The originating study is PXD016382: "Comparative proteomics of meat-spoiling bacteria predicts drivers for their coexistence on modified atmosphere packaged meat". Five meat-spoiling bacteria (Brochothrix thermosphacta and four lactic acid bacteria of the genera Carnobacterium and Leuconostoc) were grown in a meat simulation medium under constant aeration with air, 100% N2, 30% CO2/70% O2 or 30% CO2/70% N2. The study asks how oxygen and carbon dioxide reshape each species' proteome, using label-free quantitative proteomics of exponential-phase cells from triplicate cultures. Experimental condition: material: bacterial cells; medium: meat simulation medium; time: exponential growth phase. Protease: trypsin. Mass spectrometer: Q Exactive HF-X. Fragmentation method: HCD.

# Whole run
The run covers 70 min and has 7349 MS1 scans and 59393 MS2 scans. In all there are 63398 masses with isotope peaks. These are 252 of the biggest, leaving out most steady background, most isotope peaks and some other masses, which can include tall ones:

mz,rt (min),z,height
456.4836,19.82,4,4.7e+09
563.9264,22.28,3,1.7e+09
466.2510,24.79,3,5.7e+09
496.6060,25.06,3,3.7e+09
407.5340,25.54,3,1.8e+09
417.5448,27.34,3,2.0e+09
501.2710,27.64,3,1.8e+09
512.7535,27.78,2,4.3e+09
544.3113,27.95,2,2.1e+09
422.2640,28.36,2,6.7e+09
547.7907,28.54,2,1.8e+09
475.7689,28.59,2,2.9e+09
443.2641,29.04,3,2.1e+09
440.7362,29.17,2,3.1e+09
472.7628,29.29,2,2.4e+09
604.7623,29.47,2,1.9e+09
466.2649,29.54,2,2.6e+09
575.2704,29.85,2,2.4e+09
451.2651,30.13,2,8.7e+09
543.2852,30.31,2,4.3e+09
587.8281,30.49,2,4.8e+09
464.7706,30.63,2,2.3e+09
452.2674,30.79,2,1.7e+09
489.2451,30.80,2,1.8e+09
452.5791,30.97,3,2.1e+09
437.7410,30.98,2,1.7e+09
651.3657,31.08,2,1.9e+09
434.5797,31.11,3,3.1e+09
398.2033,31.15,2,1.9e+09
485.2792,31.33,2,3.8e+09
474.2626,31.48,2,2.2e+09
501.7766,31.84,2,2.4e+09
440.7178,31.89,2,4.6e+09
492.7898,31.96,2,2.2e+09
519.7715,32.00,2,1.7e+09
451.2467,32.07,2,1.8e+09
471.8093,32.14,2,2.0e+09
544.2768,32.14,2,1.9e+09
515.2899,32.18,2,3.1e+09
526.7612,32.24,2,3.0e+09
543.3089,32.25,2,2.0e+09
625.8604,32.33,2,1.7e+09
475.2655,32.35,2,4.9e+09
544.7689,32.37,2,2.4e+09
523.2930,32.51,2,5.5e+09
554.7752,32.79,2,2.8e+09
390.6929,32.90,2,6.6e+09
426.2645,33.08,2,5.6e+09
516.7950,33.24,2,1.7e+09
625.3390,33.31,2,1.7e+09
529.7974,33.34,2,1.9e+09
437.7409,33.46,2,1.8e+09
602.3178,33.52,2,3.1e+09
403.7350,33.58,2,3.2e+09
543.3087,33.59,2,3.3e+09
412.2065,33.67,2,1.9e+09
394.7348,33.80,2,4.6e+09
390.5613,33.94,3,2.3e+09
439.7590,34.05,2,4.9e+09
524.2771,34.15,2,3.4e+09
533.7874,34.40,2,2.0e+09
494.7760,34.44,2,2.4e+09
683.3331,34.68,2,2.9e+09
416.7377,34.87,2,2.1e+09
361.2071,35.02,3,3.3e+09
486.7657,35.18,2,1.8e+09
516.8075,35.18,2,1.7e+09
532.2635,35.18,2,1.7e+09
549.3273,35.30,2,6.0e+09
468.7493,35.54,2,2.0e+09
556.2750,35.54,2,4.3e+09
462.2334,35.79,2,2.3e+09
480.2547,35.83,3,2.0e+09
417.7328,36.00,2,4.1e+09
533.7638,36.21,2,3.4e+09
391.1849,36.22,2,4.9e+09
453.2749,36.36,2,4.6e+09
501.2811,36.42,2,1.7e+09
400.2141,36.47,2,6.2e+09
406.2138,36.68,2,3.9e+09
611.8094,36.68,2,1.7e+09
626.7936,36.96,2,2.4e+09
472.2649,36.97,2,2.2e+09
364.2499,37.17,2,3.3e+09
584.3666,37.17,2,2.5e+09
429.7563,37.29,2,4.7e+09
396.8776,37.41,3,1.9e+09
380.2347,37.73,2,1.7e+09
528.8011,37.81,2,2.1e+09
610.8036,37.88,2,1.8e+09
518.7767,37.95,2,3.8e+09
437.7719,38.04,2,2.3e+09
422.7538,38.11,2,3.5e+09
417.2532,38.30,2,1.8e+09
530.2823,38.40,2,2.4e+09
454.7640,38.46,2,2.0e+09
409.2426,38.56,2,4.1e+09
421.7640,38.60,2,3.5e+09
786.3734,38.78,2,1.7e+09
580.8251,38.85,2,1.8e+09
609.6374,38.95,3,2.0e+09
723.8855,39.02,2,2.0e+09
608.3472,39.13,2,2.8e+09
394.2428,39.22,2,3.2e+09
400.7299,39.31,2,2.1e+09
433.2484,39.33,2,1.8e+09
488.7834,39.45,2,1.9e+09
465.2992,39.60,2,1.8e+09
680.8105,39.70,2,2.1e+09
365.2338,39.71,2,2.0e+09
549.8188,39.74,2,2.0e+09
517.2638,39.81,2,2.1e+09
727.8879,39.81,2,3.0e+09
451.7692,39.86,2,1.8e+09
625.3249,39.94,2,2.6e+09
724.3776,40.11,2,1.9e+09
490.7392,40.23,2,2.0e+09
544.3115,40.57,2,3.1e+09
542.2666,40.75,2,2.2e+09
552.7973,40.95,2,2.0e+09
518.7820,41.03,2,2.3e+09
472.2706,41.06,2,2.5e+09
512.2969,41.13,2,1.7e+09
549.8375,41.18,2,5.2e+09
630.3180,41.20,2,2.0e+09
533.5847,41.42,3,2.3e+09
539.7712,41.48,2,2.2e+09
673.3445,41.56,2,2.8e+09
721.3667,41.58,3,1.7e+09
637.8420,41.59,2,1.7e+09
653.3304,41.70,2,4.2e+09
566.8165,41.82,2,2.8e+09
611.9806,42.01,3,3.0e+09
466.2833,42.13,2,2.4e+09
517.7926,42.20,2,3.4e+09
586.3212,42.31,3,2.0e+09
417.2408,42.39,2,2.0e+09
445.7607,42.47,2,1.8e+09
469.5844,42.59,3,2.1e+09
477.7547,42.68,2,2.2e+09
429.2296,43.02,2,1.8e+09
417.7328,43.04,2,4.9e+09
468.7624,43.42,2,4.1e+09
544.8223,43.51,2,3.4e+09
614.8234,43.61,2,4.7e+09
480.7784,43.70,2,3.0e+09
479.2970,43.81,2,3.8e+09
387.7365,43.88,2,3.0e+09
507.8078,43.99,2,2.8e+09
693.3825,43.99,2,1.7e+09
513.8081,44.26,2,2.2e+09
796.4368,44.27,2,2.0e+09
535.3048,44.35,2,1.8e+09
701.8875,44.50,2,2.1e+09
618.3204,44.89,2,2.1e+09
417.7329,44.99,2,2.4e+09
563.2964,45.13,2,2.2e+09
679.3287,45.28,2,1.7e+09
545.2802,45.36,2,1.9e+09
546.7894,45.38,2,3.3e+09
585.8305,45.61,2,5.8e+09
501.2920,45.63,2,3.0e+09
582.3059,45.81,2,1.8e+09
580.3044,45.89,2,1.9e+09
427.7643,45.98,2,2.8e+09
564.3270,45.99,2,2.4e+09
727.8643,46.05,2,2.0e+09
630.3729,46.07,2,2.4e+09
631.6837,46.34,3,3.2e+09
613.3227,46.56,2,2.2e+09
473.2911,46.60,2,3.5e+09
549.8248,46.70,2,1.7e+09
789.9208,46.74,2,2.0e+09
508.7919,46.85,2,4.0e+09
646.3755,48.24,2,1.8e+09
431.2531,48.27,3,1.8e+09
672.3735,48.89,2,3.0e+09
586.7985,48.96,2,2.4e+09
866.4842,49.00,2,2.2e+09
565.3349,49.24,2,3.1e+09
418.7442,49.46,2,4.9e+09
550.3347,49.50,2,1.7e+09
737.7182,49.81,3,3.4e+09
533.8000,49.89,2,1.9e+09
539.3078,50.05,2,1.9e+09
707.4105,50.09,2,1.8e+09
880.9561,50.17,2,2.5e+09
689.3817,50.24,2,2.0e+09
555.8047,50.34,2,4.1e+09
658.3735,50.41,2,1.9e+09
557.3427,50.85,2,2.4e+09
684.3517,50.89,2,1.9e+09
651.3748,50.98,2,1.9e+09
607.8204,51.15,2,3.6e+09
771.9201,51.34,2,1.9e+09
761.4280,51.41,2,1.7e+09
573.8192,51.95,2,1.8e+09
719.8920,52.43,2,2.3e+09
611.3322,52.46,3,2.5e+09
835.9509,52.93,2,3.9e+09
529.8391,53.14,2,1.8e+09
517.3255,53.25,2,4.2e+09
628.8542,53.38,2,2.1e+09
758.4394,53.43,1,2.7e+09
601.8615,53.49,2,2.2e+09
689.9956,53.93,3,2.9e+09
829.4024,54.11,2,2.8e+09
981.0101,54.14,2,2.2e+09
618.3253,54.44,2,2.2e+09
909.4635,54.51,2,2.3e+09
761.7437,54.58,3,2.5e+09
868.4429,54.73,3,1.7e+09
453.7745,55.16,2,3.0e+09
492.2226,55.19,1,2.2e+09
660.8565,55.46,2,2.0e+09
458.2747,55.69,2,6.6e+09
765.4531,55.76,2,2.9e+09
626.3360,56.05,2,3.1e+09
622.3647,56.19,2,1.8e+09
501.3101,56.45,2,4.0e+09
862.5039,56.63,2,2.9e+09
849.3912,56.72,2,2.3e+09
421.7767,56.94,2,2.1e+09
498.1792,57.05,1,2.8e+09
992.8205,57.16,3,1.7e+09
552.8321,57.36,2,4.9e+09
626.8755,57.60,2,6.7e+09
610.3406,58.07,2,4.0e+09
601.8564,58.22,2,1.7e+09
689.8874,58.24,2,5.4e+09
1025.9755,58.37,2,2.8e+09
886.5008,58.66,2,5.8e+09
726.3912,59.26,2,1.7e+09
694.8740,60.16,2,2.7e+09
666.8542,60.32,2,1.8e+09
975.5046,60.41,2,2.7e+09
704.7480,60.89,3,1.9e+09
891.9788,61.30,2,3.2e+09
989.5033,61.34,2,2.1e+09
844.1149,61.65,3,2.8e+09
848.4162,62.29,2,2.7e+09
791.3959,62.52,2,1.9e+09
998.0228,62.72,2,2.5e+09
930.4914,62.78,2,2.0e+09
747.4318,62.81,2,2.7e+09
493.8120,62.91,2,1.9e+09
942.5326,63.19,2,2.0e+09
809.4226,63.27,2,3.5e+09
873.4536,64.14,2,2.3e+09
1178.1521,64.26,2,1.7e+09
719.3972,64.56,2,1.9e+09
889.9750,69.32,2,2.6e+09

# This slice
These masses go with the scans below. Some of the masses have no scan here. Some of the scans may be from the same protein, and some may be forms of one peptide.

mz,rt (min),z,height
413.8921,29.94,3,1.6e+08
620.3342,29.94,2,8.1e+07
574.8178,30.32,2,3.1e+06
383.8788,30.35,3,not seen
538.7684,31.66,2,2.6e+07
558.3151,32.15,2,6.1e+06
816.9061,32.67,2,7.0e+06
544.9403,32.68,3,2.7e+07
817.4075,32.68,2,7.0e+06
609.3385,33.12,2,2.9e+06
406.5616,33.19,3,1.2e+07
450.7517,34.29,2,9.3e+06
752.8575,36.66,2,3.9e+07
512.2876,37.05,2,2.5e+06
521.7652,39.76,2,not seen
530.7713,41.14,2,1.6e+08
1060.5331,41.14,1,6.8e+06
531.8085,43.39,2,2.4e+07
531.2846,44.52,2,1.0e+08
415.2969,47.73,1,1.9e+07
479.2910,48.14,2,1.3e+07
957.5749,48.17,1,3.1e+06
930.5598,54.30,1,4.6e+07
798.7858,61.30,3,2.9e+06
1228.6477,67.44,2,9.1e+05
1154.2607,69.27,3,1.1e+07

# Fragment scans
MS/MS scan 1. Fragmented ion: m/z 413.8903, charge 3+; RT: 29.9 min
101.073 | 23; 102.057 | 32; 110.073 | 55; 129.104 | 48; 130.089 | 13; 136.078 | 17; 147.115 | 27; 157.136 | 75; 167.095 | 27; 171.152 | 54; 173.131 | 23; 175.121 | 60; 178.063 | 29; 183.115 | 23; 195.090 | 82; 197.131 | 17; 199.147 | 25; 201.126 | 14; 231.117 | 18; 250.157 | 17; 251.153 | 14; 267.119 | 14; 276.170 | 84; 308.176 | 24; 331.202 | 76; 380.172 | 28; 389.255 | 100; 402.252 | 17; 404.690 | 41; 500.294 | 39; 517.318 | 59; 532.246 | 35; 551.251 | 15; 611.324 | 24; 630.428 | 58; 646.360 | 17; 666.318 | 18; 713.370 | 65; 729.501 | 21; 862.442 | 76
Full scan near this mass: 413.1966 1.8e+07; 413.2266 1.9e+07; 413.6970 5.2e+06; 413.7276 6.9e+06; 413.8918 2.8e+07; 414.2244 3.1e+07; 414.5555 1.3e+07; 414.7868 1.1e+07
Possible peptides:
  NQHLTEQLTR (almost certain, 99%)
Protein: Uncharacterized protein (KII88_07275, A0AB35G042)
Fragment annotation:
101.073 | 23 imm. Q; 102.057 | 32 imm. E; 110.073 | 55 imm. H; 129.104 | 48 n/a; 130.089 | 13 n/a; 136.078 | 17 n/a; 147.115 | 27 n/a; 157.136 | 75 n/a; 167.095 | 27 n/a; 171.152 | 54 n/a; 173.131 | 23 n/a; 175.121 | 60 y1; 178.063 | 29 n/a; 183.115 | 23 n/a; 195.090 | 82 n/a; 197.131 | 17 n/a; 199.147 | 25 n/a; 201.126 | 14 n/a; 231.117 | 18 n/a; 250.157 | 17 y4-H2O++; 251.153 | 14 n/a; 267.119 | 14 n/a; 276.170 | 84 y2; 308.176 | 24 n/a; 331.202 | 76 n/a; 380.172 | 28 b3; 389.255 | 100 y3; 402.252 | 17 n/a; 404.690 | 41 n/a; 500.294 | 39 y4-NH3; 517.318 | 59 y4; 532.246 | 35 n/a; 551.251 | 15 n/a; 611.324 | 24 n/a; 630.428 | 58 n/a; 646.360 | 17 y5; 666.318 | 18 n/a; 713.370 | 65 n/a; 729.501 | 21 n/a; 862.442 | 76 n/a

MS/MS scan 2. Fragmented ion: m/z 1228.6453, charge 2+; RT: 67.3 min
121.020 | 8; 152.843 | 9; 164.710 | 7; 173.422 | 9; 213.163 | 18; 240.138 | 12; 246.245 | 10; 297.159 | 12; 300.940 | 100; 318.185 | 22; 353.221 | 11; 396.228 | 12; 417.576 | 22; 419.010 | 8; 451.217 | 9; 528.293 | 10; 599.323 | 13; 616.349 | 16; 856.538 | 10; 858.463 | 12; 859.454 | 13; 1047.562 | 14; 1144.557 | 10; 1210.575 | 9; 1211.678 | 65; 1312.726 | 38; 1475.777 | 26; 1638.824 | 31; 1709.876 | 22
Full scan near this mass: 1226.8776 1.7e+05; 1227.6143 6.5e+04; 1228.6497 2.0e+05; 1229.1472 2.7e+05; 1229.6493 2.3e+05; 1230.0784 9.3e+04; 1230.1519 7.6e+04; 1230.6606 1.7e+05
Possible peptides:
  FGIINAMAYYTPEELQEIVVR (highly likely, 90%)
Protein: Holliday junction branch migration complex subunit RuvB (ruvB, A0ABM9V2D2)
Fragment annotation:
121.020 | 8 n/a; 152.843 | 9 n/a; 164.710 | 7 n/a; 173.422 | 9 n/a; 213.163 | 18 int IV; 240.138 | 12 n/a; 246.245 | 10 n/a; 297.159 | 12 n/a; 300.940 | 100 n/a; 318.185 | 22 b3; 353.221 | 11 n/a; 396.228 | 12 n/a; 417.576 | 22 n/a; 419.010 | 8 n/a; 451.217 | 9 n/a; 528.293 | 10 b5-NH3; 599.323 | 13 b6-NH3; 616.349 | 16 b6; 856.538 | 10 y7; 858.463 | 12 n/a; 859.454 | 13 n/a; 1047.562 | 14 n/a; 1144.557 | 10 b10; 1210.575 | 9 n/a; 1211.678 | 65 y10; 1312.726 | 38 y11; 1475.777 | 26 y12; 1638.824 | 31 y13; 1709.876 | 22 y14

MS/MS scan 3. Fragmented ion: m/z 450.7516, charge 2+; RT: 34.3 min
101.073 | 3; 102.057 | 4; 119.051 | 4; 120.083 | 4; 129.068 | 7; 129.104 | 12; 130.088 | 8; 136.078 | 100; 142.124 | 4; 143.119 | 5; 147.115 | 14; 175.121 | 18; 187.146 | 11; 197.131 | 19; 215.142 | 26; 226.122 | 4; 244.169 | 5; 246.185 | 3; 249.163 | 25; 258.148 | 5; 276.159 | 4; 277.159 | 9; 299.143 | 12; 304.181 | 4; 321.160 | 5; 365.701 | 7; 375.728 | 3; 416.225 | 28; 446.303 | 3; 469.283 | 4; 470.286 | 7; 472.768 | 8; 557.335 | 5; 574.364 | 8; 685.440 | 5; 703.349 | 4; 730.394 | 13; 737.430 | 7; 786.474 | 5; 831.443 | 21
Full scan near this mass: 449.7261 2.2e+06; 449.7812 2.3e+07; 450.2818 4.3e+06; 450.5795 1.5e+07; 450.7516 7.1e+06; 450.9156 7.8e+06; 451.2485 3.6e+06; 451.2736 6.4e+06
Possible peptides:
  YYQSIVK (almost certain, 99%)
Protein: Uncharacterized protein (KII88_07275, A0AB35G042)
Fragment annotation:
101.073 | 3 imm. Q; 102.057 | 4 n/a; 119.051 | 4 n/a; 120.083 | 4 n/a; 129.068 | 7 n/a; 129.104 | 12 y1-H2O; 130.088 | 8 y1-NH3; 136.078 | 100 imm. Y; 142.124 | 4 n/a; 143.119 | 5 n/a; 147.115 | 14 y1; 175.121 | 18 n/a; 187.146 | 11 n/a; 197.131 | 19 n/a; 215.142 | 26 y4-NH3++; 226.122 | 4 n/a; 244.169 | 5 n/a; 246.185 | 3 y2; 249.163 | 25 n/a; 258.148 | 5 n/a; 276.159 | 4 n/a; 277.159 | 9 n/a; 299.143 | 12 a2; 304.181 | 4 n/a; 321.160 | 5 n/a; 365.701 | 7 n/a; 375.728 | 3 n/a; 416.225 | 28 n/a; 446.303 | 3 y4; 469.283 | 4 n/a; 470.286 | 7 n/a; 472.768 | 8 n/a; 557.335 | 5 y5-NH3; 574.364 | 8 y5; 685.440 | 5 n/a; 703.349 | 4 n/a; 730.394 | 13 n/a; 737.430 | 7 y6; 786.474 | 5 n/a; 831.443 | 21 n/a

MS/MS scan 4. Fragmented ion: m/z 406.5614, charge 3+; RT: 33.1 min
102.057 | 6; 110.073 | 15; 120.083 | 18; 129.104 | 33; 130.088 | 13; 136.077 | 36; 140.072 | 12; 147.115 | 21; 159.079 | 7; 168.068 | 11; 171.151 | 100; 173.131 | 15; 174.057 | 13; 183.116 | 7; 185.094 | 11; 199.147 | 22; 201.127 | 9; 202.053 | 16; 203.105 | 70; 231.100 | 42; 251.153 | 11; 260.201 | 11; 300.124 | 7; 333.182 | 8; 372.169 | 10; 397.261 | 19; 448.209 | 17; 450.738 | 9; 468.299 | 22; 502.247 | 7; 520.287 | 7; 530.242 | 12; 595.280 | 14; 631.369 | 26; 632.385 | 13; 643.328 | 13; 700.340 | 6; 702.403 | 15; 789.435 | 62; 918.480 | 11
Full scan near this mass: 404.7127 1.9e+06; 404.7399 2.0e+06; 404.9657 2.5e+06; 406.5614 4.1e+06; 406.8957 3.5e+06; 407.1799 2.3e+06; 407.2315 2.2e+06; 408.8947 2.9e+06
Possible peptides:
  VVTESAYAHLK (almost certain, 99%)
Protein: Holliday junction branch migration complex subunit RuvB (ruvB, A0ABM9V2D2)
Fragment annotation:
102.057 | 6 imm. E; 110.073 | 15 imm. H; 120.083 | 18 n/a; 129.104 | 33 y1-H2O; 130.088 | 13 y1-NH3; 136.077 | 36 imm. Y; 140.072 | 12 n/a; 147.115 | 21 y1; 159.079 | 7 int SA; 168.068 | 11 n/a; 171.151 | 100 a2; 173.131 | 15 int VT-CO; 174.057 | 13 n/a; 183.116 | 7 int VT-H2O; 185.094 | 11 n/a; 199.147 | 22 b2; 201.127 | 9 int VT; 202.053 | 16 n/a; 203.105 | 70 int TE-CO; 231.100 | 42 int TE; 251.153 | 11 int HL; 260.201 | 11 y2; 300.124 | 7 n/a; 333.182 | 8 n/a; 372.169 | 10 int YAH; 397.261 | 19 y3; 448.209 | 17 n/a; 450.738 | 9 y8-H2O++; 468.299 | 22 y4; 502.247 | 7 n/a; 520.287 | 7 n/a; 530.242 | 12 n/a; 595.280 | 14 n/a; 631.369 | 26 y5; 632.385 | 13 n/a; 643.328 | 13 n/a; 700.340 | 6 n/a; 702.403 | 15 y6; 789.435 | 62 y7; 918.480 | 11 y8

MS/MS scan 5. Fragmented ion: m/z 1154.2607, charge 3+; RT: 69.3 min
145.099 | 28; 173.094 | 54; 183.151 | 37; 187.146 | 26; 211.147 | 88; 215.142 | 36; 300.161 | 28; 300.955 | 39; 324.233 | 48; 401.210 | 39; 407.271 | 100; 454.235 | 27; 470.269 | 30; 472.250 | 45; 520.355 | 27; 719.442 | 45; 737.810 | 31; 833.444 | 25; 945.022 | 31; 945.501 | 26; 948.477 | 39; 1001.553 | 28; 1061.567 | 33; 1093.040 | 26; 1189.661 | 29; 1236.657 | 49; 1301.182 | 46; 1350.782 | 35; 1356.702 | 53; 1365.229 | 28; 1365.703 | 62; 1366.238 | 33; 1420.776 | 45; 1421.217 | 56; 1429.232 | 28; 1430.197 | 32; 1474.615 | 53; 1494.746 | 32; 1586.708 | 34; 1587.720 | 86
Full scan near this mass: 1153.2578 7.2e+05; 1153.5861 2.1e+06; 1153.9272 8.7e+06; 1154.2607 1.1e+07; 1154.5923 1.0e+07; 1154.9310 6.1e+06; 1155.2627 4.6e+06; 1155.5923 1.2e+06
Possible peptides:
  TALDAMQQENDQLLDQLETLKLDVSELTER at M+1 (highly likely, 90%)
Protein: Uncharacterized protein (KII88_07275, A0AB35G042)
Fragment annotation:
145.099 | 28 a2; 173.094 | 54 b2; 183.151 | 37 n/a; 187.146 | 26 n/a; 211.147 | 88 n/a; 215.142 | 36 n/a; 300.161 | 28 int ALD; 300.955 | 39 n/a; 324.233 | 48 n/a; 401.210 | 39 b4; 407.271 | 100 n/a; 454.235 | 27 b5-H2O; 470.269 | 30 int DQLL; 472.250 | 45 b5; 520.355 | 27 n/a; 719.442 | 45 n/a; 737.810 | 31 n/a; 833.444 | 25 y7; 945.022 | 31 y16++; 945.501 | 26 n/a; 948.477 | 39 y8; 1001.553 | 28 y17++; 1061.567 | 33 y9; 1093.040 | 26 n/a; 1189.661 | 29 y10; 1236.657 | 49 y21++; 1301.182 | 46 y22++; 1350.782 | 35 n/a; 1356.702 | 53 y23-NH3++; 1365.229 | 28 y23++; 1365.703 | 62 n/a; 1366.238 | 33 n/a; 1420.776 | 45 n/a; 1421.217 | 56 n/a; 1429.232 | 28 y24++; 1430.197 | 32 n/a; 1474.615 | 53 n/a; 1494.746 | 32 y25++; 1586.708 | 34 n/a; 1587.720 | 86 n/a

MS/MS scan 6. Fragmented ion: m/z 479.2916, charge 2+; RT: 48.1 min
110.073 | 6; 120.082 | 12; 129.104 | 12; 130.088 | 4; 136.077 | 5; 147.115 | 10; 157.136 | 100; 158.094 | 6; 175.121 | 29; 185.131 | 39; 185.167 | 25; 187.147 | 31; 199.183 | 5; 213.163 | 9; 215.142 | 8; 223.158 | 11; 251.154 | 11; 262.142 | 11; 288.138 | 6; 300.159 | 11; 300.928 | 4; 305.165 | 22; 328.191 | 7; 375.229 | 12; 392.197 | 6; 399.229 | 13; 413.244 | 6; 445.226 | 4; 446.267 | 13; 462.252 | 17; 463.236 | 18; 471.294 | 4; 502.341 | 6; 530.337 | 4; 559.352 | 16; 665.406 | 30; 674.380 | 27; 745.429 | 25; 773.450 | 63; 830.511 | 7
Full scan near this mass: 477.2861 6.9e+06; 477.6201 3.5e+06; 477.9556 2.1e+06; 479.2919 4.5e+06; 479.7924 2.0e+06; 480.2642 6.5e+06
Possible peptides:
  AIVDIALDK (almost certain, 99%)
Protein: Holliday junction branch migration complex subunit RuvB (ruvB, A0ABM9V2D2)
Fragment annotation:
110.073 | 6 n/a; 120.082 | 12 n/a; 129.104 | 12 y1-H2O; 130.088 | 4 y1-NH3; 136.077 | 5 n/a; 147.115 | 10 y1; 157.136 | 100 a2; 158.094 | 6 n/a; 175.121 | 29 n/a; 185.131 | 39 b2; 185.167 | 25 int IV-CO; 187.147 | 31 n/a; 199.183 | 5 n/a; 213.163 | 9 int IV; 215.142 | 8 n/a; 223.158 | 11 n/a; 251.154 | 11 n/a; 262.142 | 11 y2; 288.138 | 6 n/a; 300.159 | 11 int DIA; 300.928 | 4 n/a; 305.165 | 22 n/a; 328.191 | 7 int IVD; 375.229 | 12 y3; 392.197 | 6 n/a; 399.229 | 13 b4; 413.244 | 6 int DIAL; 445.226 | 4 n/a; 446.267 | 13 y4; 462.252 | 17 n/a; 463.236 | 18 n/a; 471.294 | 4 n/a; 502.341 | 6 n/a; 530.337 | 4 n/a; 559.352 | 16 y5; 665.406 | 30 n/a; 674.380 | 27 y6; 745.429 | 25 n/a; 773.450 | 63 y7; 830.511 | 7 n/a

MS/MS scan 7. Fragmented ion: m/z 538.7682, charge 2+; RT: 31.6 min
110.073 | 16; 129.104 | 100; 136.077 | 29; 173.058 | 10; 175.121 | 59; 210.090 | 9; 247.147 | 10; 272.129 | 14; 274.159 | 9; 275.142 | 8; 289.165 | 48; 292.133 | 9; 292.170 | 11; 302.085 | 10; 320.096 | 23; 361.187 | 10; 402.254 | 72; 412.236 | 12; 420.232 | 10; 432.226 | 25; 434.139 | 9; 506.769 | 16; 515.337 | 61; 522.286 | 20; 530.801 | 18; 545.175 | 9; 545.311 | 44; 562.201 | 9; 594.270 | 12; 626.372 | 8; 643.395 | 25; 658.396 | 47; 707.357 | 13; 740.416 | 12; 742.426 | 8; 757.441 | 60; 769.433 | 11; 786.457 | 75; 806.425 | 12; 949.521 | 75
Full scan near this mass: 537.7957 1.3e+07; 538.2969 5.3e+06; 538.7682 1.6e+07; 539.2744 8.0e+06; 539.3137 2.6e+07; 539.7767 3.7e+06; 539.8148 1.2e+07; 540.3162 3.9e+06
Possible peptides:
  DGM(ox)NQILNR (almost certain, 99%)
Protein: Asp23/Gls24 family envelope stress response protein (C122C_1903, A0A9Q3XTZ2)
Fragment annotation:
110.073 | 16 n/a; 129.104 | 100 n/a; 136.077 | 29 n/a; 173.058 | 10 b2; 175.121 | 59 y1; 210.090 | 9 n/a; 247.147 | 10 n/a; 272.129 | 14 n/a; 274.159 | 9 n/a; 275.142 | 8 n/a; 289.165 | 48 y2; 292.133 | 9 n/a; 292.170 | 11 n/a; 302.085 | 10 b3-H2O; 320.096 | 23 b3; 361.187 | 10 n/a; 402.254 | 72 y3; 412.236 | 12 n/a; 420.232 | 10 n/a; 432.226 | 25 n/a; 434.139 | 9 b4; 506.769 | 16 prec-CH4SO++; 515.337 | 61 y4; 522.286 | 20 n/a; 530.801 | 18 n/a; 545.175 | 9 b5-NH3; 545.311 | 44 n/a; 562.201 | 9 b5; 594.270 | 12 n/a; 626.372 | 8 y5-NH3; 643.395 | 25 y5; 658.396 | 47 n/a; 707.357 | 13 n/a; 740.416 | 12 y6-NH3; 742.426 | 8 n/a; 757.441 | 60 y6; 769.433 | 11 n/a; 786.457 | 75 n/a; 806.425 | 12 n/a; 949.521 | 75 n/a
Probable second peptide in the scan: KYQIIAGER (2+), giving b2 292.170, y3 361.187, b3 420.232, y4 432.226, y5 545.311, y6 658.396, y7 786.457, y8 949.521

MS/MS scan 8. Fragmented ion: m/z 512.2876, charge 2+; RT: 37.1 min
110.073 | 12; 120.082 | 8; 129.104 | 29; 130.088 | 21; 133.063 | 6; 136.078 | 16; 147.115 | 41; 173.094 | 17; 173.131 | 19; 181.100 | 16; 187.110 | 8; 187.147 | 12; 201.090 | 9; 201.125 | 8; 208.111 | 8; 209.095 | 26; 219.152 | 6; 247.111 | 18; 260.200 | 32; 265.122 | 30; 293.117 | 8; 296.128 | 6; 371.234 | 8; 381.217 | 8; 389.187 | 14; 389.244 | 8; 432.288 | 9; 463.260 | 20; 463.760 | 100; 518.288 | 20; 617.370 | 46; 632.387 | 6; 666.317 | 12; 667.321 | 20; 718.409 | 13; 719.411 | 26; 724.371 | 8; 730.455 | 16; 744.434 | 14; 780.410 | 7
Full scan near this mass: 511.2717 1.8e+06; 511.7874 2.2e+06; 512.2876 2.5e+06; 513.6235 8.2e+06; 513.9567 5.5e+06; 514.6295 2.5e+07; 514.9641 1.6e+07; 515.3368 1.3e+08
Possible peptides:
  EYIGQTALK at M+1 (almost certain, 99%)
Protein: Holliday junction branch migration complex subunit RuvB (ruvB, A0ABM9V2D2)
Fragment annotation:
110.073 | 12 n/a; 120.082 | 8 n/a; 129.104 | 29 y1-H2O; 130.088 | 21 y1-NH3; 133.063 | 6 n/a; 136.078 | 16 imm. Y; 147.115 | 41 y1; 173.094 | 17 n/a; 173.131 | 19 n/a; 181.100 | 16 n/a; 187.110 | 8 n/a; 187.147 | 12 n/a; 201.090 | 9 n/a; 201.125 | 8 n/a; 208.111 | 8 n/a; 209.095 | 26 n/a; 219.152 | 6 n/a; 247.111 | 18 n/a; 260.200 | 32 y2; 265.122 | 30 a2; 293.117 | 8 b2; 296.128 | 6 n/a; 371.234 | 8 n/a; 381.217 | 8 n/a; 389.187 | 14 n/a; 389.244 | 8 n/a; 432.288 | 9 y4; 463.260 | 20 n/a; 463.760 | 100 n/a; 518.288 | 20 n/a; 617.370 | 46 y6; 632.387 | 6 n/a; 666.317 | 12 n/a; 667.321 | 20 n/a; 718.409 | 13 n/a; 719.411 | 26 n/a; 724.371 | 8 n/a; 730.455 | 16 y7; 744.434 | 14 n/a; 780.410 | 7 n/a

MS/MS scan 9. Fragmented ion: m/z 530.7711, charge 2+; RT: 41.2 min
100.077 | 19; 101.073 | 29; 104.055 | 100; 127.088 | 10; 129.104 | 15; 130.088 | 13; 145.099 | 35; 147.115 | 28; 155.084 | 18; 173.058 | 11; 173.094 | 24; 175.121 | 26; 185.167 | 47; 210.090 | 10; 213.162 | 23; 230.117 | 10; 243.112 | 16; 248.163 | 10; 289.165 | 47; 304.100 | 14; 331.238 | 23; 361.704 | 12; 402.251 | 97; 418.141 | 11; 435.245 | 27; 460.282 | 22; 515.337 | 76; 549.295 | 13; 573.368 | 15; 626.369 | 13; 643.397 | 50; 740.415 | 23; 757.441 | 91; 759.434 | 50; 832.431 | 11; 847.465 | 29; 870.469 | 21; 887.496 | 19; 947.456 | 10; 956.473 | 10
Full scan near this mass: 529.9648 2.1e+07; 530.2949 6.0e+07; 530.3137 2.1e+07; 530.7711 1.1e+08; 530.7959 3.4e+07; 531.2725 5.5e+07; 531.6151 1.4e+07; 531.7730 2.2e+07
Compared with scan 7, this peptide measures about 15.99 Da lighter. The peaks in common include that scan's b2, y1, y2, y3, y4, y5 and y6. Shifted by that mass: that scan's b3 to 304.100, b4 to 418.141.
Possible peptides:
  DGMNQILNR (almost certain, 99%)
Protein: Asp23/Gls24 family envelope stress response protein (C122C_1903, A0A9Q3XTZ2)
Fragment annotation:
100.077 | 19 n/a; 101.073 | 29 imm. Q; 104.055 | 100 imm. M; 127.088 | 10 n/a; 129.104 | 15 n/a; 130.088 | 13 n/a; 145.099 | 35 n/a; 147.115 | 28 n/a; 155.084 | 18 n/a; 173.058 | 11 b2; 173.094 | 24 n/a; 175.121 | 26 y1; 185.167 | 47 n/a; 210.090 | 10 n/a; 213.162 | 23 n/a; 230.117 | 10 n/a; 243.112 | 16 int NQ; 248.163 | 10 n/a; 289.165 | 47 y2; 304.100 | 14 b3; 331.238 | 23 n/a; 361.704 | 12 n/a; 402.251 | 97 y3; 418.141 | 11 b4; 435.245 | 27 n/a; 460.282 | 22 n/a; 515.337 | 76 y4; 549.295 | 13 n/a; 573.368 | 15 n/a; 626.369 | 13 y5-NH3; 643.397 | 50 y5; 740.415 | 23 y6-NH3; 757.441 | 91 y6; 759.434 | 50 n/a; 832.431 | 11 n/a; 847.465 | 29 n/a; 870.469 | 21 n/a; 887.496 | 19 n/a; 947.456 | 10 n/a; 956.473 | 10 n/a
Probable second peptide in the scan: ATQDALEALK (2+), giving y1 147.115, b2 173.094, y3 331.238, y4 460.282, y5 573.368, y7 759.434, y8 887.496

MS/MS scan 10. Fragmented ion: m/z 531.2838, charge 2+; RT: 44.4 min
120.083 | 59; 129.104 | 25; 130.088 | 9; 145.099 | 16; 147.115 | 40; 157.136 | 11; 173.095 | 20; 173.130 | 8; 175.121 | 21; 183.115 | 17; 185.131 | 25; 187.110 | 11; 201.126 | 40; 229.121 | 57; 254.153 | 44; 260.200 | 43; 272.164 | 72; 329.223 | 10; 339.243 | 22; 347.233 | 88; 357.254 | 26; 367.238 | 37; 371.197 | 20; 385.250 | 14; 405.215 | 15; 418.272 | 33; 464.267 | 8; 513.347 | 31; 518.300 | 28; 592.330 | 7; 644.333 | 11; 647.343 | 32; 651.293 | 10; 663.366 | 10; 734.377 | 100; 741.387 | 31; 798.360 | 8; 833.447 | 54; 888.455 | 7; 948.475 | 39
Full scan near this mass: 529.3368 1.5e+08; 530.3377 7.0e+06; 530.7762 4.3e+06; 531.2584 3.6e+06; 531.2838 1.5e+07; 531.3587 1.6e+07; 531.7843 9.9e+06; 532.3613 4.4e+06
Possible peptides:
  LDVSELTER (almost certain, 99%)
Protein: Uncharacterized protein (KII88_07275, A0AB35G042)
Fragment annotation:
120.083 | 59 n/a; 129.104 | 25 n/a; 130.088 | 9 n/a; 145.099 | 16 n/a; 147.115 | 40 n/a; 157.136 | 11 n/a; 173.095 | 20 n/a; 173.130 | 8 n/a; 175.121 | 21 y1; 183.115 | 17 n/a; 185.131 | 25 n/a; 187.110 | 11 n/a; 201.126 | 40 a2; 229.121 | 57 b2; 254.153 | 44 n/a; 260.200 | 43 n/a; 272.164 | 72 n/a; 329.223 | 10 n/a; 339.243 | 22 n/a; 347.233 | 88 n/a; 357.254 | 26 n/a; 367.238 | 37 n/a; 371.197 | 20 n/a; 385.250 | 14 n/a; 405.215 | 15 y3; 418.272 | 33 n/a; 464.267 | 8 n/a; 513.347 | 31 n/a; 518.300 | 28 y4; 592.330 | 7 n/a; 644.333 | 11 n/a; 647.343 | 32 y5; 651.293 | 10 n/a; 663.366 | 10 n/a; 734.377 | 100 y6; 741.387 | 31 n/a; 798.360 | 8 n/a; 833.447 | 54 y7; 888.455 | 7 n/a; 948.475 | 39 y8

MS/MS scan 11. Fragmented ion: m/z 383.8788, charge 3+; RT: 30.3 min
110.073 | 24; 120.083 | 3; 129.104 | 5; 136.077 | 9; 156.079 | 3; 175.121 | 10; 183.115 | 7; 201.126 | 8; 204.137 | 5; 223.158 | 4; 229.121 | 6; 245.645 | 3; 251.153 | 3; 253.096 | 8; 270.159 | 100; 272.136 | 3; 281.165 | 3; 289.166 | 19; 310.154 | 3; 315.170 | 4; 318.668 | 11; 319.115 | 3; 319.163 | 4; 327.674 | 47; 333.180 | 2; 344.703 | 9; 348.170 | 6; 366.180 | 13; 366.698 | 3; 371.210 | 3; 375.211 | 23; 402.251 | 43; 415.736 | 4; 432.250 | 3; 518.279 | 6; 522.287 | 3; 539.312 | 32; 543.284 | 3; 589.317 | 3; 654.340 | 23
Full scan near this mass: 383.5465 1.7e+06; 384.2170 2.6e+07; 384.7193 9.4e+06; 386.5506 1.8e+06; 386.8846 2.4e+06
Possible peptides:
  VRDFAQVEGK at M+1 (highly likely, 90%)
Protein: Holliday junction branch migration complex subunit RuvB (ruvB, A0ABM9V2D2)
Fragment annotation:
110.073 | 24 n/a; 120.083 | 3 imm. F; 129.104 | 5 y1-H2O; 136.077 | 9 n/a; 156.079 | 3 n/a; 175.121 | 10 n/a; 183.115 | 7 n/a; 201.126 | 8 n/a; 204.137 | 5 y2; 223.158 | 4 n/a; 229.121 | 6 n/a; 245.645 | 3 n/a; 251.153 | 3 n/a; 253.096 | 8 n/a; 270.159 | 100 n/a; 272.136 | 3 n/a; 281.165 | 3 n/a; 289.166 | 19 n/a; 310.154 | 3 n/a; 315.170 | 4 y3-H2O; 318.668 | 11 n/a; 319.115 | 3 n/a; 319.163 | 4 n/a; 327.674 | 47 n/a; 333.180 | 2 y3; 344.703 | 9 n/a; 348.170 | 6 n/a; 366.180 | 13 n/a; 366.698 | 3 n/a; 371.210 | 3 b3; 375.211 | 23 n/a; 402.251 | 43 n/a; 415.736 | 4 n/a; 432.250 | 3 y4; 518.279 | 6 b4; 522.287 | 3 n/a; 539.312 | 32 n/a; 543.284 | 3 y5-NH3; 589.317 | 3 b5; 654.340 | 23 n/a

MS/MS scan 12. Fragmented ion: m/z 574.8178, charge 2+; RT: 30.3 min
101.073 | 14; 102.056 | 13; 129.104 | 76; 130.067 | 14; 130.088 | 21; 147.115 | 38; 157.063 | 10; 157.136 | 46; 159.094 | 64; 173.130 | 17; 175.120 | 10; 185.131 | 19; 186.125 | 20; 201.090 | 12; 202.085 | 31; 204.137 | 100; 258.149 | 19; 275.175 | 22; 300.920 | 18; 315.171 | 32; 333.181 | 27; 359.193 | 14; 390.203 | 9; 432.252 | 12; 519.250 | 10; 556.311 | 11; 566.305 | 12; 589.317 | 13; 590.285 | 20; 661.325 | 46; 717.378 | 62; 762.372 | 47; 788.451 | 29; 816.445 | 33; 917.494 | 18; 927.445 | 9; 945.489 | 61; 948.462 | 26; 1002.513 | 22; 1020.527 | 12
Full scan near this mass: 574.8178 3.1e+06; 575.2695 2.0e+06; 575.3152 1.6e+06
Possible peptides:
  VRDFAQVEGK (highly likely, 90%)
Protein: Holliday junction branch migration complex subunit RuvB (ruvB, A0ABM9V2D2)
Fragment annotation:
101.073 | 14 imm. Q; 102.056 | 13 imm. E; 129.104 | 76 y1-H2O; 130.067 | 14 n/a; 130.088 | 21 y1-NH3; 147.115 | 38 y1; 157.063 | 10 n/a; 157.136 | 46 n/a; 159.094 | 64 n/a; 173.130 | 17 n/a; 175.120 | 10 n/a; 185.131 | 19 n/a; 186.125 | 20 y2-H2O; 201.090 | 12 n/a; 202.085 | 31 n/a; 204.137 | 100 y2; 258.149 | 19 n/a; 275.175 | 22 n/a; 300.920 | 18 n/a; 315.171 | 32 y3-H2O; 333.181 | 27 y3; 359.193 | 14 b6++; 390.203 | 9 n/a; 432.252 | 12 y4; 519.250 | 10 n/a; 556.311 | 11 n/a; 566.305 | 12 prec-NH3++; 589.317 | 13 b5; 590.285 | 20 n/a; 661.325 | 46 n/a; 717.378 | 62 b6; 762.372 | 47 n/a; 788.451 | 29 a7; 816.445 | 33 b7; 917.494 | 18 a8; 927.445 | 9 n/a; 945.489 | 61 b8; 948.462 | 26 n/a; 1002.513 | 22 b9; 1020.527 | 12 n/a
Probable second peptide in the scan: SNWTAAEDQK (2+), giving b2 202.085, y2 275.175, y3 390.203, y4 519.250, y5 590.285, y6 661.325, y7 762.372

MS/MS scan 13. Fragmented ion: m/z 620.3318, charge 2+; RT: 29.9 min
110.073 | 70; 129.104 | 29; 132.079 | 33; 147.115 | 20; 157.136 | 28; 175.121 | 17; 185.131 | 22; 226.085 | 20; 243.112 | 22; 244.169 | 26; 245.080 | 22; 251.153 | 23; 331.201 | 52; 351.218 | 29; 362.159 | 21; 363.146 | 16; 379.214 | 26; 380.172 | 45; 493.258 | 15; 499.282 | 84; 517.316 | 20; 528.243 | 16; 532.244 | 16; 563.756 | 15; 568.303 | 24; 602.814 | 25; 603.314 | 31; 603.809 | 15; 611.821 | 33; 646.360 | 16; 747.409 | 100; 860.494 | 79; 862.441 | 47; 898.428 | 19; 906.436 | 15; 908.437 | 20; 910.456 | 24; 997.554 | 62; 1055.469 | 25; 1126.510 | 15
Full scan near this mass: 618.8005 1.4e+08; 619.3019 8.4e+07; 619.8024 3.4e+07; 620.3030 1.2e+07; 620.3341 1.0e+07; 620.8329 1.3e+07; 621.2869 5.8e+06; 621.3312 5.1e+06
The same neutral mass as scan 1, in a different charge state and at about the same time. The peaks in common include that scan's b3, y1, y4 and y5.
Possible peptides:
  NQHLTEQLTR (almost certain, 99%)
Protein: Uncharacterized protein (KII88_07275, A0AB35G042)
Fragment annotation:
110.073 | 70 imm. H; 129.104 | 29 n/a; 132.079 | 33 n/a; 147.115 | 20 n/a; 157.136 | 28 n/a; 175.121 | 17 y1; 185.131 | 22 n/a; 226.085 | 20 b2-NH3; 243.112 | 22 b2; 244.169 | 26 n/a; 245.080 | 22 n/a; 251.153 | 23 int HL; 331.201 | 52 n/a; 351.218 | 29 n/a; 362.159 | 21 b3-H2O; 363.146 | 16 b3-NH3; 379.214 | 26 n/a; 380.172 | 45 b3; 493.258 | 15 b4; 499.282 | 84 y8++; 517.316 | 20 y4; 528.243 | 16 n/a; 532.244 | 16 n/a; 563.756 | 15 n/a; 568.303 | 24 n/a; 602.814 | 25 n/a; 603.314 | 31 n/a; 603.809 | 15 n/a; 611.821 | 33 prec-NH3++; 646.360 | 16 y5; 747.409 | 100 y6; 860.494 | 79 y7; 862.441 | 47 n/a; 898.428 | 19 n/a; 906.436 | 15 n/a; 908.437 | 20 n/a; 910.456 | 24 n/a; 997.554 | 62 y8; 1055.469 | 25 n/a; 1126.510 | 15 n/a
Probable second peptide in the scan: ALGHPVYGDPSK (2+), giving y1 147.115, b2 185.131, y3 331.201, b4 379.214, y8 862.441, b9 910.456

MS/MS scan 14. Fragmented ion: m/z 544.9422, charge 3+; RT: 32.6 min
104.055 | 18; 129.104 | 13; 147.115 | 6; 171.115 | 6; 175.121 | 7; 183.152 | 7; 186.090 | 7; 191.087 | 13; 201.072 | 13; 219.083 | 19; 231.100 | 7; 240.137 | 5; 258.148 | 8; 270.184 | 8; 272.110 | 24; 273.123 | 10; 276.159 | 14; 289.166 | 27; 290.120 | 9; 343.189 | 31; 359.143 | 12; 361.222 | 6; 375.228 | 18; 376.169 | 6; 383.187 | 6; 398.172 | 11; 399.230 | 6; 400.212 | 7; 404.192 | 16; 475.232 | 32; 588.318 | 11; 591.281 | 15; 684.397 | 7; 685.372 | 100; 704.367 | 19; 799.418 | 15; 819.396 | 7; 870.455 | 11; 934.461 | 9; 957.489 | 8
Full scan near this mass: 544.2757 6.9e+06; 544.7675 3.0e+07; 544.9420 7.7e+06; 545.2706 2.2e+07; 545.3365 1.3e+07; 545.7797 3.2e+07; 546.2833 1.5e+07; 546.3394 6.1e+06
Possible peptides:
  KNNESQLDEDVVSR (highly likely, 90%)
Protein: a variant or close relative of Uncharacterized protein (KII88_07275, A0AB35G042)
Fragment annotation:
104.055 | 18 n/a; 129.104 | 13 n/a; 147.115 | 6 n/a; 171.115 | 6 n/a; 175.121 | 7 y1; 183.152 | 7 n/a; 186.090 | 7 n/a; 191.087 | 13 n/a; 201.072 | 13 n/a; 219.083 | 19 n/a; 231.100 | 7 n/a; 240.137 | 5 n/a; 258.148 | 8 n/a; 270.184 | 8 n/a; 272.110 | 24 n/a; 273.123 | 10 n/a; 276.159 | 14 n/a; 289.166 | 27 n/a; 290.120 | 9 n/a; 343.189 | 31 n/a; 359.143 | 12 n/a; 361.222 | 6 y3; 375.228 | 18 n/a; 376.169 | 6 n/a; 383.187 | 6 n/a; 398.172 | 11 n/a; 399.230 | 6 n/a; 400.212 | 7 n/a; 404.192 | 16 n/a; 475.232 | 32 n/a; 588.318 | 11 n/a; 591.281 | 15 n/a; 684.397 | 7 n/a; 685.372 | 100 n/a; 704.367 | 19 y6; 799.418 | 15 n/a; 819.396 | 7 y7; 870.455 | 11 n/a; 934.461 | 9 n/a; 957.489 | 8 n/a

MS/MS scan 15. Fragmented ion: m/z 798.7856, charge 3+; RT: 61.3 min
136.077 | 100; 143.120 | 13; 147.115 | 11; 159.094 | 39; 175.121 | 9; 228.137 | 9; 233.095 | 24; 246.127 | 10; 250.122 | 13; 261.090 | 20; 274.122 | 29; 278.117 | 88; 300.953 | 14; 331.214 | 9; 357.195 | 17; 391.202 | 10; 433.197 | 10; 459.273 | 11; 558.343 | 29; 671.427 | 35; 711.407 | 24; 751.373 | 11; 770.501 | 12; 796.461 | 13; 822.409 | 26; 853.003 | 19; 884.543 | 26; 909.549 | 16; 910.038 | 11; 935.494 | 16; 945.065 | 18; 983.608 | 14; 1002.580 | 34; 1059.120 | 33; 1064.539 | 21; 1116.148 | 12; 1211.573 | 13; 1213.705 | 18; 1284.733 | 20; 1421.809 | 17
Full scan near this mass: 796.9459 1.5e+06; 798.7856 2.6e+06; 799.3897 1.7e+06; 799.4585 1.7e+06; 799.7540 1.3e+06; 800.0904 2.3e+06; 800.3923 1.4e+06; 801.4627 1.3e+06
Possible peptides:
  YNLDALLGIHATEVNVIVQGVR (almost certain, 99%)
Protein: Asp23/Gls24 family envelope stress response protein (C122C_1903, A0A9Q3XTZ2)
Fragment annotation:
136.077 | 100 imm. Y; 143.120 | 13 n/a; 147.115 | 11 n/a; 159.094 | 39 n/a; 175.121 | 9 y1; 228.137 | 9 int NL; 233.095 | 24 n/a; 246.127 | 10 n/a; 250.122 | 13 a2; 261.090 | 20 b2-NH3; 274.122 | 29 n/a; 278.117 | 88 b2; 300.953 | 14 n/a; 331.214 | 9 y3; 357.195 | 17 n/a; 391.202 | 10 b3; 433.197 | 10 n/a; 459.273 | 11 y4; 558.343 | 29 y5; 671.427 | 35 y6; 711.407 | 24 y13++; 751.373 | 11 n/a; 770.501 | 12 y7; 796.461 | 13 y15++; 822.409 | 26 n/a; 853.003 | 19 y16++; 884.543 | 26 y8; 909.549 | 16 y17++; 910.038 | 11 n/a; 935.494 | 16 n/a; 945.065 | 18 y18++; 983.608 | 14 y9; 1002.580 | 34 y19++; 1059.120 | 33 y20++; 1064.539 | 21 n/a; 1116.148 | 12 y21++; 1211.573 | 13 n/a; 1213.705 | 18 y11; 1284.733 | 20 y12; 1421.809 | 17 y13
Probable second peptide in the scan: SWLM(ox)ELAEEQFAK (2+), giving y1 147.115, b2 274.122, y6 751.373, y7 822.409, y8 935.494, y9 1064.539, y10 1211.573

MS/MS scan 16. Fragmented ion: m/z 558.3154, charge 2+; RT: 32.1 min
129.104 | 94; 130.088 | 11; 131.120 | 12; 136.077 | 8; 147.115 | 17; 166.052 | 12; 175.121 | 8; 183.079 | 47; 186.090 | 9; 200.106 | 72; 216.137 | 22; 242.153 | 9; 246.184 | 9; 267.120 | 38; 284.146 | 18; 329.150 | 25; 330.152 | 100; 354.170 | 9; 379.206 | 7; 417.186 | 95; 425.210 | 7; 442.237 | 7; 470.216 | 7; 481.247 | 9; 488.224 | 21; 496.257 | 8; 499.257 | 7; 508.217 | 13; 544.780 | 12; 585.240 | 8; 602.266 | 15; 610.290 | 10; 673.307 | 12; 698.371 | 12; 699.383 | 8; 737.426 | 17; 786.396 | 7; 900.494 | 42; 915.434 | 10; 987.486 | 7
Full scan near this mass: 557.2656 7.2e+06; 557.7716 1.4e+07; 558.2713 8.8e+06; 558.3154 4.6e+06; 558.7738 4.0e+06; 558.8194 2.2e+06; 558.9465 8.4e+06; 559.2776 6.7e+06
Against scan 3, this peptide measures about 215.13 Da heavier. Recurring here: scan 3's y1, y2 and y6.
Possible peptides:
  SKYYQSIVK (almost certain, 99%)
Protein: Uncharacterized protein (KII88_07275, A0AB35G042)
Fragment annotation:
129.104 | 94 y1-H2O; 130.088 | 11 y1-NH3; 131.120 | 12 n/a; 136.077 | 8 imm. Y; 147.115 | 17 y1; 166.052 | 12 n/a; 175.121 | 8 n/a; 183.079 | 47 n/a; 186.090 | 9 n/a; 200.106 | 72 n/a; 216.137 | 22 b2; 242.153 | 9 n/a; 246.184 | 9 y2; 267.120 | 38 n/a; 284.146 | 18 n/a; 329.150 | 25 n/a; 330.152 | 100 n/a; 354.170 | 9 n/a; 379.206 | 7 b3; 417.186 | 95 n/a; 425.210 | 7 n/a; 442.237 | 7 y7-NH3++; 470.216 | 7 n/a; 481.247 | 9 n/a; 488.224 | 21 n/a; 496.257 | 8 n/a; 499.257 | 7 n/a; 508.217 | 13 n/a; 544.780 | 12 n/a; 585.240 | 8 n/a; 602.266 | 15 n/a; 610.290 | 10 n/a; 673.307 | 12 n/a; 698.371 | 12 n/a; 699.383 | 8 n/a; 737.426 | 17 y6; 786.396 | 7 n/a; 900.494 | 42 y7; 915.434 | 10 n/a; 987.486 | 7 n/a

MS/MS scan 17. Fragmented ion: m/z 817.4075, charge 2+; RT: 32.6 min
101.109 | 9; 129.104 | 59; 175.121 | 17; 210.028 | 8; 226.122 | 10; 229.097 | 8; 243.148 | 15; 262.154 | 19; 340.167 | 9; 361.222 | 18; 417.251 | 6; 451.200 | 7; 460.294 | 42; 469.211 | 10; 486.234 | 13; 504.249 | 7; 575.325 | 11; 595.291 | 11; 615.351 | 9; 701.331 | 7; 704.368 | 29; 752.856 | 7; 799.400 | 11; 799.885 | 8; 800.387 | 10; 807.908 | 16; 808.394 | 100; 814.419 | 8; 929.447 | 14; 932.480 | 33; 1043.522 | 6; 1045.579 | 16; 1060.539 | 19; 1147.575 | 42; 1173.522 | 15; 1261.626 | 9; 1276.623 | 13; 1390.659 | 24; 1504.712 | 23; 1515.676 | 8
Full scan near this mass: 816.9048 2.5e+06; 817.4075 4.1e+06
Possible peptides:
  KNNESQLDEDVVSR at M+1 (almost certain, 99%)
Protein: a variant or close relative of Uncharacterized protein (KII88_07275, A0AB35G042)
Fragment annotation:
101.109 | 9 a1; 129.104 | 59 n/a; 175.121 | 17 y1; 210.028 | 8 n/a; 226.122 | 10 b2-NH3; 229.097 | 8 int NN; 243.148 | 15 b2; 262.154 | 19 y2; 340.167 | 9 b3-NH3; 361.222 | 18 y3; 417.251 | 6 n/a; 451.200 | 7 n/a; 460.294 | 42 y4; 469.211 | 10 b4-NH3; 486.234 | 13 b4; 504.249 | 7 n/a; 575.325 | 11 y5; 595.291 | 11 n/a; 615.351 | 9 n/a; 701.331 | 7 b6; 704.368 | 29 y6; 752.856 | 7 y13++; 799.400 | 11 n/a; 799.885 | 8 n/a; 800.387 | 10 n/a; 807.908 | 16 prec-H2O++; 808.394 | 100 prec-NH3++; 814.419 | 8 b7; 929.447 | 14 b8; 932.480 | 33 y8; 1043.522 | 6 y9-NH3; 1045.579 | 16 n/a; 1060.539 | 19 y9; 1147.575 | 42 y10; 1173.522 | 15 b10; 1261.626 | 9 n/a; 1276.623 | 13 y11; 1390.659 | 24 y12; 1504.712 | 23 y13; 1515.676 | 8 n/a

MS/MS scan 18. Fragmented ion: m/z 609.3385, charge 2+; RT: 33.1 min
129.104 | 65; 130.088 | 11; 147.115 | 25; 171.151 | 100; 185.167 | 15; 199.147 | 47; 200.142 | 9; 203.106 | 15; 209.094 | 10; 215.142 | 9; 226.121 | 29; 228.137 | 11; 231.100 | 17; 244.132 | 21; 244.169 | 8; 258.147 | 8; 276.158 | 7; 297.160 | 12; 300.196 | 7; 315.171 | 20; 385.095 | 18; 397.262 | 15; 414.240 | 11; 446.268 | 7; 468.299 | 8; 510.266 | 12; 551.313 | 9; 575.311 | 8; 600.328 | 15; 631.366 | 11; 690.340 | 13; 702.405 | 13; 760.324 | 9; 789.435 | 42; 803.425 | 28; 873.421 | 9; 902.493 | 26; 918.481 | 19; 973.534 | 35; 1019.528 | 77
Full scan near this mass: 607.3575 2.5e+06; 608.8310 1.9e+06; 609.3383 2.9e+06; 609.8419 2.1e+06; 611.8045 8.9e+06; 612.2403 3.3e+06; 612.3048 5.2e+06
The same neutral mass as scan 4, in a different charge state and at about the same time. The peaks in common include that scan's b2, y1, y3, y4, y5, y6, y7 and y8.
Possible peptides:
  VVTESAYAHLK (almost certain, 99%)
Protein: Holliday junction branch migration complex subunit RuvB (ruvB, A0ABM9V2D2)
Fragment annotation:
129.104 | 65 y1-H2O; 130.088 | 11 y1-NH3; 147.115 | 25 y1; 171.151 | 100 a2; 185.167 | 15 n/a; 199.147 | 47 b2; 200.142 | 9 n/a; 203.106 | 15 int TE-CO; 209.094 | 10 n/a; 215.142 | 9 n/a; 226.121 | 29 n/a; 228.137 | 11 n/a; 231.100 | 17 int TE; 244.132 | 21 n/a; 244.169 | 8 n/a; 258.147 | 8 n/a; 276.158 | 7 n/a; 297.160 | 12 n/a; 300.196 | 7 b3; 315.171 | 20 n/a; 385.095 | 18 n/a; 397.262 | 15 y3; 414.240 | 11 n/a; 446.268 | 7 n/a; 468.299 | 8 y4; 510.266 | 12 y9++; 551.313 | 9 n/a; 575.311 | 8 n/a; 600.328 | 15 prec-H2O++; 631.366 | 11 y5; 690.340 | 13 n/a; 702.405 | 13 y6; 760.324 | 9 n/a; 789.435 | 42 y7; 803.425 | 28 n/a; 873.421 | 9 n/a; 902.493 | 26 n/a; 918.481 | 19 y8; 973.534 | 35 n/a; 1019.528 | 77 y9

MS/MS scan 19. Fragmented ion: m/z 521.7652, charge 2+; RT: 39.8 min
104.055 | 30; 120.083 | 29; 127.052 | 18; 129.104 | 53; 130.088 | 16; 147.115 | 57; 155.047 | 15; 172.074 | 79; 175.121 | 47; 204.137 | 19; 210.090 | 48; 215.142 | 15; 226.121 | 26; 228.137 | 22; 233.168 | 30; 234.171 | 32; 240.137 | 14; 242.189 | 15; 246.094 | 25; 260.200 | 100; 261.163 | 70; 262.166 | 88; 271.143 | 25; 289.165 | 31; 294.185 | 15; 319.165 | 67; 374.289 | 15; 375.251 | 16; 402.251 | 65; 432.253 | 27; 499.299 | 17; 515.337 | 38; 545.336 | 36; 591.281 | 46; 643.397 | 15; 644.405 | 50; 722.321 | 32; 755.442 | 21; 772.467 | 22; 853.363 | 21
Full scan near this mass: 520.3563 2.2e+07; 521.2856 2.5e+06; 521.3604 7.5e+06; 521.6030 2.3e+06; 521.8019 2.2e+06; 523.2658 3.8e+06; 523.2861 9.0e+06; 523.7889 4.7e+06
Against scan 9, this peptide measures about 18.01 Da lighter. Shared peaks include that scan's y1, y2, y3, y4 and y5. Shifted by that mass: that scan's b2 to 155.047.
Possible peptides:
  D(-h2o)GMNQILNR (highly likely, 85%)
Protein: Asp23/Gls24 family envelope stress response protein (C122C_1903, A0A9Q3XTZ2)
Fragment annotation:
104.055 | 30 imm. M; 120.083 | 29 n/a; 127.052 | 18 a2; 129.104 | 53 n/a; 130.088 | 16 n/a; 147.115 | 57 n/a; 155.047 | 15 b2; 172.074 | 79 n/a; 175.121 | 47 y1; 204.137 | 19 n/a; 210.090 | 48 n/a; 215.142 | 15 n/a; 226.121 | 26 n/a; 228.137 | 22 n/a; 233.168 | 30 n/a; 234.171 | 32 n/a; 240.137 | 14 n/a; 242.189 | 15 n/a; 246.094 | 25 n/a; 260.200 | 100 n/a; 261.163 | 70 n/a; 262.166 | 88 n/a; 271.143 | 25 n/a; 289.165 | 31 y2; 294.185 | 15 n/a; 319.165 | 67 n/a; 374.289 | 15 n/a; 375.251 | 16 n/a; 402.251 | 65 y3; 432.253 | 27 n/a; 499.299 | 17 n/a; 515.337 | 38 y4; 545.336 | 36 n/a; 591.281 | 46 n/a; 643.397 | 15 y5; 644.405 | 50 n/a; 722.321 | 32 n/a; 755.442 | 21 n/a; 772.467 | 22 n/a; 853.363 | 21 n/a

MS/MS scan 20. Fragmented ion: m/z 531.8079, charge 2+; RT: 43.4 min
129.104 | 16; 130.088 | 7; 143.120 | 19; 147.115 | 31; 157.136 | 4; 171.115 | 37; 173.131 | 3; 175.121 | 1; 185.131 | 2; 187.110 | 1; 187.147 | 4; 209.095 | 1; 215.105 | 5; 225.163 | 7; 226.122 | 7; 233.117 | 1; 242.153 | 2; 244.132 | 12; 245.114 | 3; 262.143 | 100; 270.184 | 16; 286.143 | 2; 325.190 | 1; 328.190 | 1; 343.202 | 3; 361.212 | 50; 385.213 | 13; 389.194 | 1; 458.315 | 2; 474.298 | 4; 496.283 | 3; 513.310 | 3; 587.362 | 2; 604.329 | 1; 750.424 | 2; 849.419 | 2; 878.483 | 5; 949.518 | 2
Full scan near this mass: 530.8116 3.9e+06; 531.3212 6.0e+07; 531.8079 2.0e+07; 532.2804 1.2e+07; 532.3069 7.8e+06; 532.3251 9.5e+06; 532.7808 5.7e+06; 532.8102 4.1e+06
Possible peptides:
  LAGAYEVALR (highly likely, 90%)
Protein: Holliday junction branch migration complex subunit RuvB (ruvB, A0ABM9V2D2)
Fragment annotation:
129.104 | 16 n/a; 130.088 | 7 n/a; 143.120 | 19 n/a; 147.115 | 31 n/a; 157.136 | 4 a2; 171.115 | 37 n/a; 173.131 | 3 n/a; 175.121 | 1 y1; 185.131 | 2 b2; 187.110 | 1 n/a; 187.147 | 4 n/a; 209.095 | 1 n/a; 215.105 | 5 n/a; 225.163 | 7 n/a; 226.122 | 7 n/a; 233.117 | 1 n/a; 242.153 | 2 b3; 244.132 | 12 n/a; 245.114 | 3 n/a; 262.143 | 100 n/a; 270.184 | 16 n/a; 286.143 | 2 n/a; 325.190 | 1 n/a; 328.190 | 1 n/a; 343.202 | 3 n/a; 361.212 | 50 n/a; 385.213 | 13 n/a; 389.194 | 1 n/a; 458.315 | 2 y4; 474.298 | 4 n/a; 496.283 | 3 n/a; 513.310 | 3 n/a; 587.362 | 2 y5; 604.329 | 1 n/a; 750.424 | 2 y6; 849.419 | 2 n/a; 878.483 | 5 y8; 949.518 | 2 y9

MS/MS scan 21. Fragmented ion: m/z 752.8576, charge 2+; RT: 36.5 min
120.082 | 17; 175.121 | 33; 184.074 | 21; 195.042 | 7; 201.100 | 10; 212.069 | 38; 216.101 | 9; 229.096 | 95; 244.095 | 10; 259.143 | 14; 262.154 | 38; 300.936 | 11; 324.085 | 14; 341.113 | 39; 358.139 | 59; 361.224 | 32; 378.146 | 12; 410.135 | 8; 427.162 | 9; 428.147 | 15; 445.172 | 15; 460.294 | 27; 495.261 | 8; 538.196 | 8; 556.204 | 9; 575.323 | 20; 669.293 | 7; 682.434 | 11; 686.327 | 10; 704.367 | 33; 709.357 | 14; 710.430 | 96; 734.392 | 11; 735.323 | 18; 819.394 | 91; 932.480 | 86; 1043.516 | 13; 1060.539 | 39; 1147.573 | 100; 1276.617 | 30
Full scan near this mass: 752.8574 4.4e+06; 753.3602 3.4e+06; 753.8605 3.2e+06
Compared with scan 14, this peptide measures about 128.10 Da lighter. Recurring here: that scan's y1, y3, y6 and y7.
Possible peptides:
  NNESQLDEDVVSR (almost certain, 99%)
Protein: a variant or close relative of Uncharacterized protein (KII88_07275, A0AB35G042)
Fragment annotation:
120.082 | 17 n/a; 175.121 | 33 y1; 184.074 | 21 n/a; 195.042 | 7 n/a; 201.100 | 10 a2; 212.069 | 38 b2-NH3; 216.101 | 9 int SQ; 229.096 | 95 b2; 244.095 | 10 int NE; 259.143 | 14 n/a; 262.154 | 38 y2; 300.936 | 11 n/a; 324.085 | 14 n/a; 341.113 | 39 b3-NH3; 358.139 | 59 b3; 361.224 | 32 y3; 378.146 | 12 n/a; 410.135 | 8 n/a; 427.162 | 9 b4-H2O; 428.147 | 15 b4-NH3; 445.172 | 15 b4; 460.294 | 27 y4; 495.261 | 8 n/a; 538.196 | 8 n/a; 556.204 | 9 b5-NH3; 575.323 | 20 y5; 669.293 | 7 b6-NH3; 682.434 | 11 n/a; 686.327 | 10 n/a; 704.367 | 33 y6; 709.357 | 14 n/a; 710.430 | 96 n/a; 734.392 | 11 n/a; 735.323 | 18 n/a; 819.394 | 91 y7; 932.480 | 86 y8; 1043.516 | 13 y9-NH3; 1060.539 | 39 y9; 1147.573 | 100 y10; 1276.617 | 30 y11

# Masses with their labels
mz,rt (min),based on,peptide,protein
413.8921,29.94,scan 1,NQHLTEQLTR,Uncharacterized protein (A0AB35G042)
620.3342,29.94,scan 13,NQHLTEQLTR,Uncharacterized protein (A0AB35G042)
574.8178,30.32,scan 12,VRDFAQVEGK,ruvB
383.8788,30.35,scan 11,VRDFAQVEGK at M+1,ruvB
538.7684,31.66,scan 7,DGM(ox)NQILNR,Asp23/Gls24 family envelope stress response protein (A0A9Q3XTZ2)
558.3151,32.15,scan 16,SKYYQSIVK,Uncharacterized protein (A0AB35G042)
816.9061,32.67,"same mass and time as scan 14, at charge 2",KNNESQLDEDVVSR,a variant or close relative of Uncharacterized protein (A0AB35G042)
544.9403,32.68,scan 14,KNNESQLDEDVVSR,a variant or close relative of Uncharacterized protein (A0AB35G042)
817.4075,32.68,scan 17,KNNESQLDEDVVSR at M+1,a variant or close relative of Uncharacterized protein (A0AB35G042)
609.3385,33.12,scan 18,VVTESAYAHLK,ruvB
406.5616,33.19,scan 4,VVTESAYAHLK,ruvB
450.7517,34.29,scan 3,YYQSIVK,Uncharacterized protein (A0AB35G042)
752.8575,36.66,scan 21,NNESQLDEDVVSR,a variant or close relative of Uncharacterized protein (A0AB35G042)
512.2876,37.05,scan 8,EYIGQTALK at M+1,ruvB
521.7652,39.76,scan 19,D(-h2o)GMNQILNR,Asp23/Gls24 family envelope stress response protein (A0A9Q3XTZ2)
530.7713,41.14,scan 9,DGMNQILNR,Asp23/Gls24 family envelope stress response protein (A0A9Q3XTZ2)
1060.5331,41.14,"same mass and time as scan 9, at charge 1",DGMNQILNR,Asp23/Gls24 family envelope stress response protein (A0A9Q3XTZ2)
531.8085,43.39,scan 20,LAGAYEVALR,ruvB
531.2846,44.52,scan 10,LDVSELTER,Uncharacterized protein (A0AB35G042)
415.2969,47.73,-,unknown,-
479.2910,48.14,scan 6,AIVDIALDK,ruvB
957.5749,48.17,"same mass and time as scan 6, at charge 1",AIVDIALDK,ruvB
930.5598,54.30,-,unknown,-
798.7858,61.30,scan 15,YNLDALLGIHATEVNVIVQGVR,Asp23/Gls24 family envelope stress response protein (A0A9Q3XTZ2)
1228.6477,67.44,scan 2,FGIINAMAYYTPEELQEIVVR,ruvB
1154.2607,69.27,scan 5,TALDAMQQENDQLLDQLETLKLDVSELTER at M+1,Uncharacterized protein (A0AB35G042)

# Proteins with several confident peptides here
- Scans 1, 3, 5, 10, 13, 14, 16, 17 and 21: 7 peptides of Uncharacterized protein (KII88_07275, A0AB35G042) or of its close relatives.
- Scans 2, 4, 6, 8, 11, 12, 18 and 20: 6 peptides of Holliday junction branch migration complex subunit RuvB (ruvB, A0ABM9V2D2). These scans cover residues 46-54, 191-211, 222-231, 246-255, 261-269 and 335-345 of its 352 residues.
- Scans 7, 9, 15 and 19: 2 peptides of Asp23/Gls24 family envelope stress response protein (C122C_1903, A0A9Q3XTZ2). These scans cover residues 44-52 and 95-116 of its 119 residues.